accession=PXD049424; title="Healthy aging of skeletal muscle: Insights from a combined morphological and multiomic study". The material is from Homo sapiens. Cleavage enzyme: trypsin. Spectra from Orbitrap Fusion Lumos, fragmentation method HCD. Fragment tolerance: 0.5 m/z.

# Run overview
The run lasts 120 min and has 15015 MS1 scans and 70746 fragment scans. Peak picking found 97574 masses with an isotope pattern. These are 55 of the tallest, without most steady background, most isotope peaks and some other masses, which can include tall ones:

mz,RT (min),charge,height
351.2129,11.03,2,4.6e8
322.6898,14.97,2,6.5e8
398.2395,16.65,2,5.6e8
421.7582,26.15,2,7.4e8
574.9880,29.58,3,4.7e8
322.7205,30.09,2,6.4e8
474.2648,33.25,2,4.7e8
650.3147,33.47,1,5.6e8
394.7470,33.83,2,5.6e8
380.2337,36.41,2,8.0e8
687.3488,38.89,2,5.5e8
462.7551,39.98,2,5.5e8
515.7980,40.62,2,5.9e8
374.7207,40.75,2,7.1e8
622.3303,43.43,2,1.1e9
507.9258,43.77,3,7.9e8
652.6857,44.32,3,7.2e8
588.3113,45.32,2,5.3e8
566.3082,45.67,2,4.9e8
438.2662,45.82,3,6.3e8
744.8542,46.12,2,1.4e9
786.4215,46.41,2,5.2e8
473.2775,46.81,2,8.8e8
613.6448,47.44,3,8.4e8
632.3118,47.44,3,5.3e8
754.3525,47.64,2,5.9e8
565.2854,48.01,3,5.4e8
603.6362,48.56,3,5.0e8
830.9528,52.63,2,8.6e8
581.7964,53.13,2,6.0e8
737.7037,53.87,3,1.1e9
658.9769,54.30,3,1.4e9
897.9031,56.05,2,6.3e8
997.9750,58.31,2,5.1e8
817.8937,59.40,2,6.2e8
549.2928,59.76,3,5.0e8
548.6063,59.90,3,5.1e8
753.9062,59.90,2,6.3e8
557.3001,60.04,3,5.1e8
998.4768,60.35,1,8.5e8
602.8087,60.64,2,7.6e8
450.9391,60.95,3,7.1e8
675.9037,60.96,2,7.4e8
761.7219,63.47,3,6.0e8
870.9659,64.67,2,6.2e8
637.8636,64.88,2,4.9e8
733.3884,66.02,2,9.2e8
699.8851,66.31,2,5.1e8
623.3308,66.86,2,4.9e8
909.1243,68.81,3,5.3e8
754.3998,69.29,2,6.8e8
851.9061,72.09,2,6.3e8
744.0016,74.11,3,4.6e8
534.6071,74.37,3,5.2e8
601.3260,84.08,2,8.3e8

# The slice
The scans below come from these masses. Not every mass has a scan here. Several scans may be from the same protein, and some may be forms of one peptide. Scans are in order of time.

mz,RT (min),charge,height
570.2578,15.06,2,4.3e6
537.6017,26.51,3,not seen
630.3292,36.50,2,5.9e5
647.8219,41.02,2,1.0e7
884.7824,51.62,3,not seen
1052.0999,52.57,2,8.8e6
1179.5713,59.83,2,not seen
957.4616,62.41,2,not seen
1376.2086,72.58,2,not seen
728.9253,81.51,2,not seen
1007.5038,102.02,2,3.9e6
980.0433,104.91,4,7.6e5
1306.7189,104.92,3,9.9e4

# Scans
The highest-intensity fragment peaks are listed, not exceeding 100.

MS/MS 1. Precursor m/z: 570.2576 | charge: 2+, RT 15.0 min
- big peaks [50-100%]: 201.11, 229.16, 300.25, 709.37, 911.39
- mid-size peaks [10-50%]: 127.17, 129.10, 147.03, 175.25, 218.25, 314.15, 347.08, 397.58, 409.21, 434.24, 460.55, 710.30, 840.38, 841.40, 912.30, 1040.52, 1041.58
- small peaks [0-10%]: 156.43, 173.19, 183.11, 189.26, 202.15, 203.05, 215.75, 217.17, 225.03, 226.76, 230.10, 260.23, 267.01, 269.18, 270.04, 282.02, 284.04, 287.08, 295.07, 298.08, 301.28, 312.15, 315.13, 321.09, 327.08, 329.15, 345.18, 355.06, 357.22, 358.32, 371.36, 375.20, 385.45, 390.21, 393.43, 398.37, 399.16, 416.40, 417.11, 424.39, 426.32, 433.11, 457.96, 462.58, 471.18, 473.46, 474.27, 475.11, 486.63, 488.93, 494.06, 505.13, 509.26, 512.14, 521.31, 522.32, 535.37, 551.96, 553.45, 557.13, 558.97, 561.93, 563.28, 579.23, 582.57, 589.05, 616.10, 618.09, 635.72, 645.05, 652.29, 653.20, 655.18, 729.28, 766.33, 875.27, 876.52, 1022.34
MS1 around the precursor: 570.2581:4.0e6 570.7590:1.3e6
Call: VEAMGMSSEAK
Confidence: 99%
Runners-up: n/a
From: Titin (TTN, Q8WZ42)
Annotation: y1 = 147.03 | y2 = 218.25 | y3 = 347.08 | y4 = 434.24 | y5 = 521.31 | y6 = 652.29 | y7 = 709.37 | y7^2+ = 355.06 | y8 = 840.38 | y9 = 911.39 | y10 = 1040.52 | b2 = 229.16 | b3 = 300.25 | y1-H2O = 129.10 | a2 = 201.11 | y6 isotope = 653.20 | y7 isotope = 710.30 | y8 isotope = 841.40 | y9 isotope = 912.30 | y10 isotope = 1041.58

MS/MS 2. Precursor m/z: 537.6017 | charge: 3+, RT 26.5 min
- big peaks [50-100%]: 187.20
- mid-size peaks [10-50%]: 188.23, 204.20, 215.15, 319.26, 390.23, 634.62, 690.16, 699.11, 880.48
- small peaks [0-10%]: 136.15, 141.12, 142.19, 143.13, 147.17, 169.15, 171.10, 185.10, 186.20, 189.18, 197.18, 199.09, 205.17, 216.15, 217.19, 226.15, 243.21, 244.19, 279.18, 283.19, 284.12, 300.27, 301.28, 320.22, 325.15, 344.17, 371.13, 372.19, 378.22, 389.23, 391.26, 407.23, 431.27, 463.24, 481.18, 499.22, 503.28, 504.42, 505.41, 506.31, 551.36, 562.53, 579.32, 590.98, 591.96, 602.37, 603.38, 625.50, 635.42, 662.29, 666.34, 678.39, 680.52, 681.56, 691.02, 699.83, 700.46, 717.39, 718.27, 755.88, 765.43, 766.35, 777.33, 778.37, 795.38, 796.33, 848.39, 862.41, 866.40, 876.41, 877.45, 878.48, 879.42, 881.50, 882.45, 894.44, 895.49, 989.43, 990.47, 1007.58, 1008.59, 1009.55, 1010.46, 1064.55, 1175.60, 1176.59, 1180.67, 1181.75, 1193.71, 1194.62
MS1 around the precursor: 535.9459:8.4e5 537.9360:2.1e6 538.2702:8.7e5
Call: TLESGDKYDVIADGK
Confidence: 99%
Runners-up: n/a
From: Titin (TTN, Q8WZ42)
Annotation: y1 = 147.17 | y2 = 204.20 | y3 = 319.26 | y4 = 390.23 | y5 = 503.28 | y6 = 602.37 | y7 = 717.39 | y8 = 880.48 | y9 = 1008.59 | y11^2+ = 590.98 | y12^2+ = 634.62 | y13^2+ = 699.11 | b2 = 215.15 | b3 = 344.17 | b8 = 894.44 | b9 = 1009.55 | y2-H2O = 186.20 | y3-H2O = 301.28 | y13-H2O^2+ = 690.16 | b8-H2O = 876.41 | a2 = 187.20 | y4 isotope = 391.26 | y7 isotope = 718.27 | b8-H2O isotope = 877.45 | y8 isotope = 881.50 | b8 isotope = 895.49 | b9 isotope = 1010.46

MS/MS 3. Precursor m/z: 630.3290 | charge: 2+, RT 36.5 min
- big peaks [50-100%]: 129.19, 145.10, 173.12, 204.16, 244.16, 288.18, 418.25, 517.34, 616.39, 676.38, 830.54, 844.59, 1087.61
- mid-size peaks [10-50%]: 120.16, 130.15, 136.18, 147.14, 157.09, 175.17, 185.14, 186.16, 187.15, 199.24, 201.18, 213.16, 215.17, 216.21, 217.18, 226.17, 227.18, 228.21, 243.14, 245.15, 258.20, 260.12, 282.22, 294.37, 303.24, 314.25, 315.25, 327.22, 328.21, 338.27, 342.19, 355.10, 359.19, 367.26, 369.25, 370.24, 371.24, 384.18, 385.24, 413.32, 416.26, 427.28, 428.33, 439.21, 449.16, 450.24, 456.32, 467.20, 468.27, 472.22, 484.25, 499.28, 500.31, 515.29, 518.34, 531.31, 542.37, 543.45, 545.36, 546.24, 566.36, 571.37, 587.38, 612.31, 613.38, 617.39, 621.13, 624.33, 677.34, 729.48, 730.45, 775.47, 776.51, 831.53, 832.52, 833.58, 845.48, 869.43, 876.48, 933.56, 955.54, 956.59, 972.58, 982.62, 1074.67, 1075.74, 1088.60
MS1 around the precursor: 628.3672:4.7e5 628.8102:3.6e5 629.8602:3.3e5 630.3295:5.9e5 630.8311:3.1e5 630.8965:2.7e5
Call: TADQDLVVDVGK
Confidence: 99%
Runners-up: n/a
From: Titin (TTN, Q8WZ42)
Annotation: y1 = 147.14 | y2 = 204.16 | y3 = 303.24 | y4 = 418.25 | y5 = 517.34 | y6 = 616.39 | y7 = 729.48 | y8 = 844.59 | y9 = 972.58 | y10 = 1087.61 | b2 = 173.12 | b3 = 288.18 | b4 = 416.26 | b5 = 531.31 | y1-H2O = 129.19 | y5-H2O = 499.28 | y9-NH3 = 955.54 | a2 = 145.10 | a3 = 260.12 | y5 isotope = 518.34 | y6 isotope = 617.39 | y7 isotope = 730.45 | y8 isotope = 845.48 | y10 isotope = 1088.60

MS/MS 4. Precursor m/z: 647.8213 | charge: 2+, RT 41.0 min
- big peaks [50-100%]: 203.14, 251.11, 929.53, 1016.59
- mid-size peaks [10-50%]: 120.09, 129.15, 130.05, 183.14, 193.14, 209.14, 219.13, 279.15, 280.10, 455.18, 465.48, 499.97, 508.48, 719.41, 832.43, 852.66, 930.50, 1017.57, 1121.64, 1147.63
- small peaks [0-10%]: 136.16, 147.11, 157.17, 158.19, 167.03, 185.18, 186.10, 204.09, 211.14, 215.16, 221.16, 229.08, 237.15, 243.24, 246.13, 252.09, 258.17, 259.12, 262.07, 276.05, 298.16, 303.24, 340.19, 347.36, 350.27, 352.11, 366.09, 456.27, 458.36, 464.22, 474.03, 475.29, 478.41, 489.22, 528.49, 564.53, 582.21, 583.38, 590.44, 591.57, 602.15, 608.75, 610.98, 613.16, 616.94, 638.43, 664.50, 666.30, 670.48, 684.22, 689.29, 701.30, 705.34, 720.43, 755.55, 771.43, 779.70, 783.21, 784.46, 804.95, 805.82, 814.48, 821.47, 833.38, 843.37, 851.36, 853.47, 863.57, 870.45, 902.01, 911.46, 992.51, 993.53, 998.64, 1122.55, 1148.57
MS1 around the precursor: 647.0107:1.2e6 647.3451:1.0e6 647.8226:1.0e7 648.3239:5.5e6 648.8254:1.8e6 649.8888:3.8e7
Call: FMSPLEDQTVK
Confidence: 99%
Runners-up: n/a
From: Titin (TTN, Q8WZ42)
Annotation: y1 = 147.11 | y2 = 246.13 | y3 = 347.36 | y4 = 475.29 | y5 = 590.44 | y6 = 719.41 | y7 = 832.43 | y8 = 929.53 | y8^2+ = 465.48 | y9 = 1016.59 | y10 = 1147.63 | b2 = 279.15 | b3 = 366.09 | b6 = 705.34 | b10 = 1148.57 | y1-H2O = 129.15 | y4-NH3 = 458.36 | y6-H2O = 701.30 | y7-H2O = 814.48 | y8-H2O = 911.46 | y9-H2O = 998.64 | y9-H2O^2+ = 499.97 | a2 = 251.11 | y6 isotope = 720.43 | y7 isotope = 833.38 | y8 isotope = 930.50 | y9 isotope = 1017.57

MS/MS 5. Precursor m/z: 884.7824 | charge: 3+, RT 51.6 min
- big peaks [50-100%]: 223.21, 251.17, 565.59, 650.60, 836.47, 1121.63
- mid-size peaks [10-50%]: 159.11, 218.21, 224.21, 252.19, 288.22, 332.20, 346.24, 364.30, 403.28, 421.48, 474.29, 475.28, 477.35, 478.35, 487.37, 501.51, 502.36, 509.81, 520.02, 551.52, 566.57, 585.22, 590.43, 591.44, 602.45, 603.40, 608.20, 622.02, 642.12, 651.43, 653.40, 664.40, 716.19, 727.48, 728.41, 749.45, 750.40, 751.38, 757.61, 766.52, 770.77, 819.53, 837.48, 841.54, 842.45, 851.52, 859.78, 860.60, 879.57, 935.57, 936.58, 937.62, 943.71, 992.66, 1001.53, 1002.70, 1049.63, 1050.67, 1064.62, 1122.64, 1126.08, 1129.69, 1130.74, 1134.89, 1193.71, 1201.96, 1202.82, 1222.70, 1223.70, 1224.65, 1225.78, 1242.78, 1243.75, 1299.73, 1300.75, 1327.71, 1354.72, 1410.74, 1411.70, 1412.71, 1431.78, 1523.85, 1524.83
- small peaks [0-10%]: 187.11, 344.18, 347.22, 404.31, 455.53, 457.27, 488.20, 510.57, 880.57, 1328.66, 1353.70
Call: HILILHNC[Carbamidomethyl]QLGMTGEVSFQAANAK
Confidence: 99%
Runners-up: n/a
From: Titin (TTN, Q8WZ42)
Annotation: y2 = 218.21 | y3 = 332.20 | y4 = 403.28 | y5 = 474.29 | y6 = 602.45 | y7 = 749.45 | y8 = 836.47 | y9 = 935.57 | y10 = 1064.62 | y11 = 1121.63 | y12 = 1222.70 | y13 = 1353.70 | y14 = 1410.74 | y15 = 1523.85 | y22^2+ = 1201.96 | b2 = 251.17 | b3 = 364.30 | b4 = 477.35 | b5 = 590.43 | b6 = 727.48 | b7 = 841.54 | b7^2+ = 421.48 | b8 = 1001.53 | b8^2+ = 501.51 | b9 = 1129.69 | b9^2+ = 565.59 | b10 = 1242.78 | b10^2+ = 622.02 | b11 = 1299.73 | b11^2+ = 650.60 | b12^2+ = 716.19 | b13^2+ = 766.52 | b15^2+ = 859.78 | y5-NH3 = 457.27 | b3-H2O = 346.24 | b13-H2O^2+ = 757.61 | b17-H2O^2+ = 943.71 | a2 = 223.21 | y4 isotope = 404.31 | y5 isotope = 475.28 | y6 isotope = 603.40 | y8 isotope = 837.48 | y9 isotope = 936.58 | y11 isotope = 1122.64 | y12 isotope = 1223.70 | y14 isotope = 1411.70 | y15 isotope = 1524.83

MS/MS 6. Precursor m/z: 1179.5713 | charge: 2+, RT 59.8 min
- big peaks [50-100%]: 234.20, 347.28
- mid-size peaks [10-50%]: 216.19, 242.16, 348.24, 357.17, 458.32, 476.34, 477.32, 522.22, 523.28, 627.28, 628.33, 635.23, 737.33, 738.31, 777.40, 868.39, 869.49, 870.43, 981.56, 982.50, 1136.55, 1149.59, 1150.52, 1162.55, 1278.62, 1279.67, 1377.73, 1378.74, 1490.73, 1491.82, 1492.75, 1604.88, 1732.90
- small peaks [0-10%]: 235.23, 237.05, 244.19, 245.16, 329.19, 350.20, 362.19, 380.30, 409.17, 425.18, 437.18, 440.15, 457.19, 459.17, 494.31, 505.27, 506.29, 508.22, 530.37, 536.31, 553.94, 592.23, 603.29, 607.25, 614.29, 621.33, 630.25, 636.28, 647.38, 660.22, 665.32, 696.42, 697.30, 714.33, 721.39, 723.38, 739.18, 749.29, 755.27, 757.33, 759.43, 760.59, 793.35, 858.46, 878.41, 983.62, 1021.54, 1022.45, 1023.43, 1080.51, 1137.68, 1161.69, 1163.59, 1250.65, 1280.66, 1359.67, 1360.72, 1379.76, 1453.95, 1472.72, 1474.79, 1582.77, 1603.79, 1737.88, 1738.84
Call: LQDYTGVEKDEVILQC[Trioxidation]EISK
Confidence: 90%
Runners-up: n/a
From: Titin (TTN, Q8WZ42)
Annotation: y2 = 234.20 | y3 = 347.28 | y4 = 476.34 | y5 = 627.28 | y6 = 755.27 | y7 = 868.39 | y8 = 981.56 | y9 = 1080.51 | y15 = 1737.88 | b2 = 242.16 | b3 = 357.17 | b5 = 621.33 | b7 = 777.40 | b10 = 1149.59 | b11 = 1278.62 | b12 = 1377.73 | b13 = 1490.73 | b14 = 1603.79 | y2-H2O = 216.19 | y4-H2O = 458.32 | y6-H2O = 737.33 | b5-H2O = 603.29 | b6-H2O = 660.22 | b7-H2O = 759.43 | b12-H2O = 1359.67 | b12-NH3 = 1360.72 | b13-H2O = 1472.72 | a3 = 329.19 | a8 = 878.41 | a11 = 1250.65 | y4 isotope = 477.32 | y5 isotope = 628.33 | b10 isotope = 1150.52 | b11 isotope = 1279.67 | y15 isotope = 1738.84

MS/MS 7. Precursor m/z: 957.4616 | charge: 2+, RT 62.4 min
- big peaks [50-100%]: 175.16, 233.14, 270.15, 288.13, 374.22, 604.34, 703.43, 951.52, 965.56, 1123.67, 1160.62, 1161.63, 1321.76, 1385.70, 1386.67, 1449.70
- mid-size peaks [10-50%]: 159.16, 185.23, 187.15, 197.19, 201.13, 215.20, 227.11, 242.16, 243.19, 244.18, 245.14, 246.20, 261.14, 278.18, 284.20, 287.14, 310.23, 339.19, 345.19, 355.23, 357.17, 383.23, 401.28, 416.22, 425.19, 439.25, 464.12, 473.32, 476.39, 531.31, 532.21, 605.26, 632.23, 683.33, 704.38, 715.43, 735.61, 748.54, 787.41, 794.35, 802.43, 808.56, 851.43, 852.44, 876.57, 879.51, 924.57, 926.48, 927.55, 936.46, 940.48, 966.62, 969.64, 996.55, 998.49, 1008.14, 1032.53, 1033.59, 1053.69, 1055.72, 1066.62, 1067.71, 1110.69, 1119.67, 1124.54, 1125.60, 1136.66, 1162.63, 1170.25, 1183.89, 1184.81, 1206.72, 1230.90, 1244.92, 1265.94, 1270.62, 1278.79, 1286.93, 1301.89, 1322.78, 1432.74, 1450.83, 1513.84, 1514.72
Call: DATLQDM[Oxidation]GTYVVMVGAAR
Confidence: 99%
Runners-up: n/a
From: Titin (TTN, Q8WZ42)
Annotation: y1 = 175.16 | y2 = 246.20 | y4 = 374.22 | y5 = 473.32 | y6 = 604.34 | y7 = 703.43 | y8 = 802.43 | y9 = 965.56 | y10 = 1066.62 | y11 = 1123.67 | y12 = 1270.62 | y13 = 1385.70 | y14 = 1513.84 | b2 = 187.15 | b3 = 288.13 | b4 = 401.28 | y4-NH3 = 357.17 | b3-H2O = 270.15 | b4-H2O = 383.23 | a2 = 159.16 | y6 isotope = 605.26 | y7 isotope = 704.38 | y9 isotope = 966.62 | y10 isotope = 1067.71 | y11 isotope = 1124.54 | y13 isotope = 1386.67 | y14 isotope = 1514.72

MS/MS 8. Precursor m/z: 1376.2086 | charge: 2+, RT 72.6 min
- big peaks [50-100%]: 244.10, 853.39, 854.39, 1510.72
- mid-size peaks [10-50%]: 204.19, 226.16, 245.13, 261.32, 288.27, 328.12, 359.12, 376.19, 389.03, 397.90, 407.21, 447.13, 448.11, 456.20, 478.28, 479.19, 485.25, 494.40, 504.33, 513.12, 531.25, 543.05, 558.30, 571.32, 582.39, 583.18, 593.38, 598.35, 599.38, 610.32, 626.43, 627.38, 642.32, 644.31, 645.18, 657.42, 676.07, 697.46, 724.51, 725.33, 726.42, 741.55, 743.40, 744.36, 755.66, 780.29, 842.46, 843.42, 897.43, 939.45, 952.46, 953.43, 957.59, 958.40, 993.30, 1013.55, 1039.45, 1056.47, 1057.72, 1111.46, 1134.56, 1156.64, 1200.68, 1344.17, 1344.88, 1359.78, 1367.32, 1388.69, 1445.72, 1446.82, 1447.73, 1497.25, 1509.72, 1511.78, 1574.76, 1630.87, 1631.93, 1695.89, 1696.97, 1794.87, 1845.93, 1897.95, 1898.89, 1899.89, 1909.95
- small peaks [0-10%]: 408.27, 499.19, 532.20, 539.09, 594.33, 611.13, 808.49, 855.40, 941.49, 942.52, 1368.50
Call: TADQDLVVDVGKPLTM[Oxidation]VVPYDAYPK via the M+1 peak
Confidence: 85%
Runners-up: TADQDLVVDVGKP[Oxidation]LTMVVPYDAYPK via the M+1 peak (confidence 10%)
The peaks do not settle the modification site.
From: Titin (TTN, Q8WZ42)
Annotation, assuming the first: y2 = 244.10 | y3 = 407.21 | y4 = 478.28 | y5 = 593.38 | y7 = 853.39 | y8 = 952.46 | y13 = 1509.72 | y13^2+ = 755.66 | b3 = 288.27 | b5 = 531.25 | b6 = 644.31 | b7 = 743.40 | b8 = 842.46 | b9 = 957.59 | b10 = 1056.47 | b18 = 1897.95 | y2-H2O = 226.16 | b5-H2O = 513.12 | b7-H2O = 725.33 | b9-H2O = 939.45 | b10-NH3 = 1039.45 | b5 isotope = 532.20 | y5 isotope = 594.33 | b6 isotope = 645.18 | b7 isotope = 744.36 | y7 isotope = 854.39 | y8 isotope = 953.43

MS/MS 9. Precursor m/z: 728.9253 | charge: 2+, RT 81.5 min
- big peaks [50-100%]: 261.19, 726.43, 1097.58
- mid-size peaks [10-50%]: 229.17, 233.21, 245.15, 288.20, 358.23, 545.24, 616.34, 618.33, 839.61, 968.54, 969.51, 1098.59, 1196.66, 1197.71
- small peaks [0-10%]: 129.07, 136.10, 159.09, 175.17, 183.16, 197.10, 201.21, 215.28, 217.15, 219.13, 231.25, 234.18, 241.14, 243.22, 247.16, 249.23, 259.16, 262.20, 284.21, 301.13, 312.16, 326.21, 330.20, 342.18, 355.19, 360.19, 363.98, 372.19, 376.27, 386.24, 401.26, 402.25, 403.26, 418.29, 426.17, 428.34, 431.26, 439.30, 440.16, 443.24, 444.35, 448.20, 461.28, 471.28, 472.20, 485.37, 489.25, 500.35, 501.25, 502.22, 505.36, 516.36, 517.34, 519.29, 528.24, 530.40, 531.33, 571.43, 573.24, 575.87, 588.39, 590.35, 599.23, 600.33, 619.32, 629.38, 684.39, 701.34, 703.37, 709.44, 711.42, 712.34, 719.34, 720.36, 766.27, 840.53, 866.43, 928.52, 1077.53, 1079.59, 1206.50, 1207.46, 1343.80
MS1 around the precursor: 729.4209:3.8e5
Call: LFVEEIPVEIIR
Confidence: 99%
Runners-up: n/a
From: Titin (TTN, Q8WZ42)
Annotation: y1 = 175.17 | y2 = 288.20 | y3 = 401.26 | y4 = 530.40 | y5 = 629.38 | y6 = 726.43 | y7 = 839.61 | y8 = 968.54 | y9 = 1097.58 | y10 = 1196.66 | y11 = 1343.80 | b2 = 261.19 | b3 = 360.19 | b4 = 489.25 | b5 = 618.33 | y6-NH3 = 709.44 | y9-H2O = 1079.59 | b2-H2O = 243.22 | b3-H2O = 342.18 | b4-H2O = 471.28 | a2 = 233.21 | a4 = 461.28 | a6 = 703.37 | b5 isotope = 619.32 | y7 isotope = 840.53 | y8 isotope = 969.51 | y9 isotope = 1098.59 | y10 isotope = 1197.71

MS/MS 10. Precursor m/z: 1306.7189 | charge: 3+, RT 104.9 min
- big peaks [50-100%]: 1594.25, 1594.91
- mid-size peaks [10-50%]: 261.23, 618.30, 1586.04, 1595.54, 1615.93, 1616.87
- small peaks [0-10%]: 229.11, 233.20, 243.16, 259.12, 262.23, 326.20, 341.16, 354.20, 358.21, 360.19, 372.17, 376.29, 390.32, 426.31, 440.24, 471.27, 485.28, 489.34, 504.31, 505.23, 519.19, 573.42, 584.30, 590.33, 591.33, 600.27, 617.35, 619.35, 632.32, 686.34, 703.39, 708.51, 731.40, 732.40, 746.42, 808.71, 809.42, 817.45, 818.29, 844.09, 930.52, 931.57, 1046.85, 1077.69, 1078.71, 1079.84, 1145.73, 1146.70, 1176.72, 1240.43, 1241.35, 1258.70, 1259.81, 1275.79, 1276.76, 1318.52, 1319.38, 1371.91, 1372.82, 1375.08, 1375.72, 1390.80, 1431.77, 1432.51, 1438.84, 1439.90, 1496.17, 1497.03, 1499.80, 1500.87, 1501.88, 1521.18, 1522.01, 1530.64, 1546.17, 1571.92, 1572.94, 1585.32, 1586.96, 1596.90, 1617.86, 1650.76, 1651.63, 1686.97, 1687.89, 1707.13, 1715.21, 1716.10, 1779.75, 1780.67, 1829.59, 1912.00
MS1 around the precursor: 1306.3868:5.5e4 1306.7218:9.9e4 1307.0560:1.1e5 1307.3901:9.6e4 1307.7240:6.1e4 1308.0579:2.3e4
Compared with scan 9, this peptide measures about 2461.30 Da heavier. Shared peaks include that scan's b2, b3, b4 and b5.
Call: LFVEEIPVEIIRPPQ[Deamidated]DILEAPGADVVFLAELNKDK
Confidence: 80%
Runners-up: LFVEEIPVEIIRPPQDILEAPGADVVFLAELNKDK via the M+1 peak (confidence 10%)
Either deamidation, or the instrument picked a heavier isotope.
From: Titin (TTN, Q8WZ42)
Annotation, assuming the first: y3 = 390.32 | y4 = 504.31 | y5 = 617.35 | y6 = 746.42 | y7 = 817.45 | y8 = 930.52 | y9 = 1077.69 | y10 = 1176.72 | y11 = 1275.79 | y12 = 1390.80 | y15 = 1615.93 | y16 = 1686.97 | y23^2+ = 1240.43 | y26^2+ = 1431.77 | y29^2+ = 1594.25 | b2 = 261.23 | b3 = 360.19 | b4 = 489.34 | b5 = 618.30 | b6 = 731.40 | b12 = 1438.84 | b25^2+ = 1371.91 | y12-H2O = 1372.82 | y14-H2O = 1500.87 | y29-H2O^2+ = 1585.32 | b2-H2O = 243.16 | b4-H2O = 471.27 | a2 = 233.20 | b5 isotope = 619.35 | b6 isotope = 732.40 | y7 isotope = 818.29 | y11 isotope = 1276.76 | b12 isotope = 1439.90 | y15 isotope = 1616.87 | y16 isotope = 1687.89

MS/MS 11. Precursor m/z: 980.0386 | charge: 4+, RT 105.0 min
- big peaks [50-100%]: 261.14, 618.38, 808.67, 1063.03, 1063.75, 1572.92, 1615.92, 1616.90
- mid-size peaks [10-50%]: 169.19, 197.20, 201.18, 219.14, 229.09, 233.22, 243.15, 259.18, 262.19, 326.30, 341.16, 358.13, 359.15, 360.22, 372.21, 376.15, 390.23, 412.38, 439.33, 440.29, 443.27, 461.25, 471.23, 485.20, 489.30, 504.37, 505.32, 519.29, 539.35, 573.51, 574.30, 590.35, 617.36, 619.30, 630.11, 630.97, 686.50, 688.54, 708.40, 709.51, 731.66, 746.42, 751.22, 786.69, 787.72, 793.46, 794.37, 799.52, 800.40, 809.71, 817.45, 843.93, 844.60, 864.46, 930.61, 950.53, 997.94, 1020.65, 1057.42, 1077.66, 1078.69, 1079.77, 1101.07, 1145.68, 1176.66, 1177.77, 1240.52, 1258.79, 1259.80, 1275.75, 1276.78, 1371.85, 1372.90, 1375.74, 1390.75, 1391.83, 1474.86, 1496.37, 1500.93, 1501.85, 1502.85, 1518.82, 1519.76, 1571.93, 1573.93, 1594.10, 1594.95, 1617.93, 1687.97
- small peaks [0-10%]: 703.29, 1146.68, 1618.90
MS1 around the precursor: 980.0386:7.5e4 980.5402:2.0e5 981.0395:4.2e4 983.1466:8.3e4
Compared with scan 9, the neutral mass is about 2460.29 Da heavier. Recurring here: scan 9's b2, b3, b4 and b5.
Call: LFVEEIPVEIIRPPQDILEAPGADVVFLAELNKDK
Confidence: 99%
Runners-up: n/a
From: Titin (TTN, Q8WZ42)
Annotation: y2 = 262.19 | y3 = 390.23 | y4 = 504.37 | y5 = 617.36 | y6 = 746.42 | y7 = 817.45 | y8 = 930.61 | y9 = 1077.66 | y9^2+ = 539.35 | y10 = 1176.66 | y11 = 1275.75 | y12 = 1390.75 | y14 = 1518.82 | y15 = 1615.92 | y15^2+ = 808.67 | y23^2+ = 1240.52 | y29^2+ = 1594.10 | y29^3+ = 1063.03 | b2 = 261.14 | b3 = 360.22 | b4 = 489.30 | b5 = 618.38 | y3-H2O = 372.21 | b2-H2O = 243.15 | a2 = 233.22 | a5 = 590.35 | b5 isotope = 619.30 | y10 isotope = 1177.77 | y11 isotope = 1276.78 | y12 isotope = 1391.83 | y14 isotope = 1519.76 | y15 isotope = 1616.90

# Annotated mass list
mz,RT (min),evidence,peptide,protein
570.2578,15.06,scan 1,VEAMGMSSEAK,TTN
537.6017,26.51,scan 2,TLESGDKYDVIADGK,TTN
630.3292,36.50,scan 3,TADQDLVVDVGK,TTN
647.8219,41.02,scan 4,FMSPLEDQTVK,TTN
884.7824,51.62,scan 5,HILILHNC[Carbamidomethyl]QLGMTGEVSFQAANAK,TTN
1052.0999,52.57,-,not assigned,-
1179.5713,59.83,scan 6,LQDYTGVEKDEVILQC[Trioxidation]EISK,TTN
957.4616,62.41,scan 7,DATLQDM[Oxidation]GTYVVMVGAAR,TTN
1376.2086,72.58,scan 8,TADQDLVVDVGKPLTM[Oxidation]VVPYDAYPK via the M+1 peak (site uncertain),TTN
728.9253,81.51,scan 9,LFVEEIPVEIIR,TTN
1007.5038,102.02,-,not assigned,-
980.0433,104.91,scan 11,LFVEEIPVEIIRPPQDILEAPGADVVFLAELNKDK,TTN
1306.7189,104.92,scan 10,LFVEEIPVEIIRPPQ[Deamidated]DILEAPGADVVFLAELNKDK (uncertain),TTN

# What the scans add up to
- Scans 1, 2, 3, 4, 5, 6, 7, 8, 9, 10 and 11: 10 peptides of Titin (TTN, Q8WZ42). These scans cover residues 12503-12513, 12732-12755, 12927-12937, 12951-12970, 13517-13531, 13539-13556, 13832-13866 and 13931-13955 of its 34350 residues.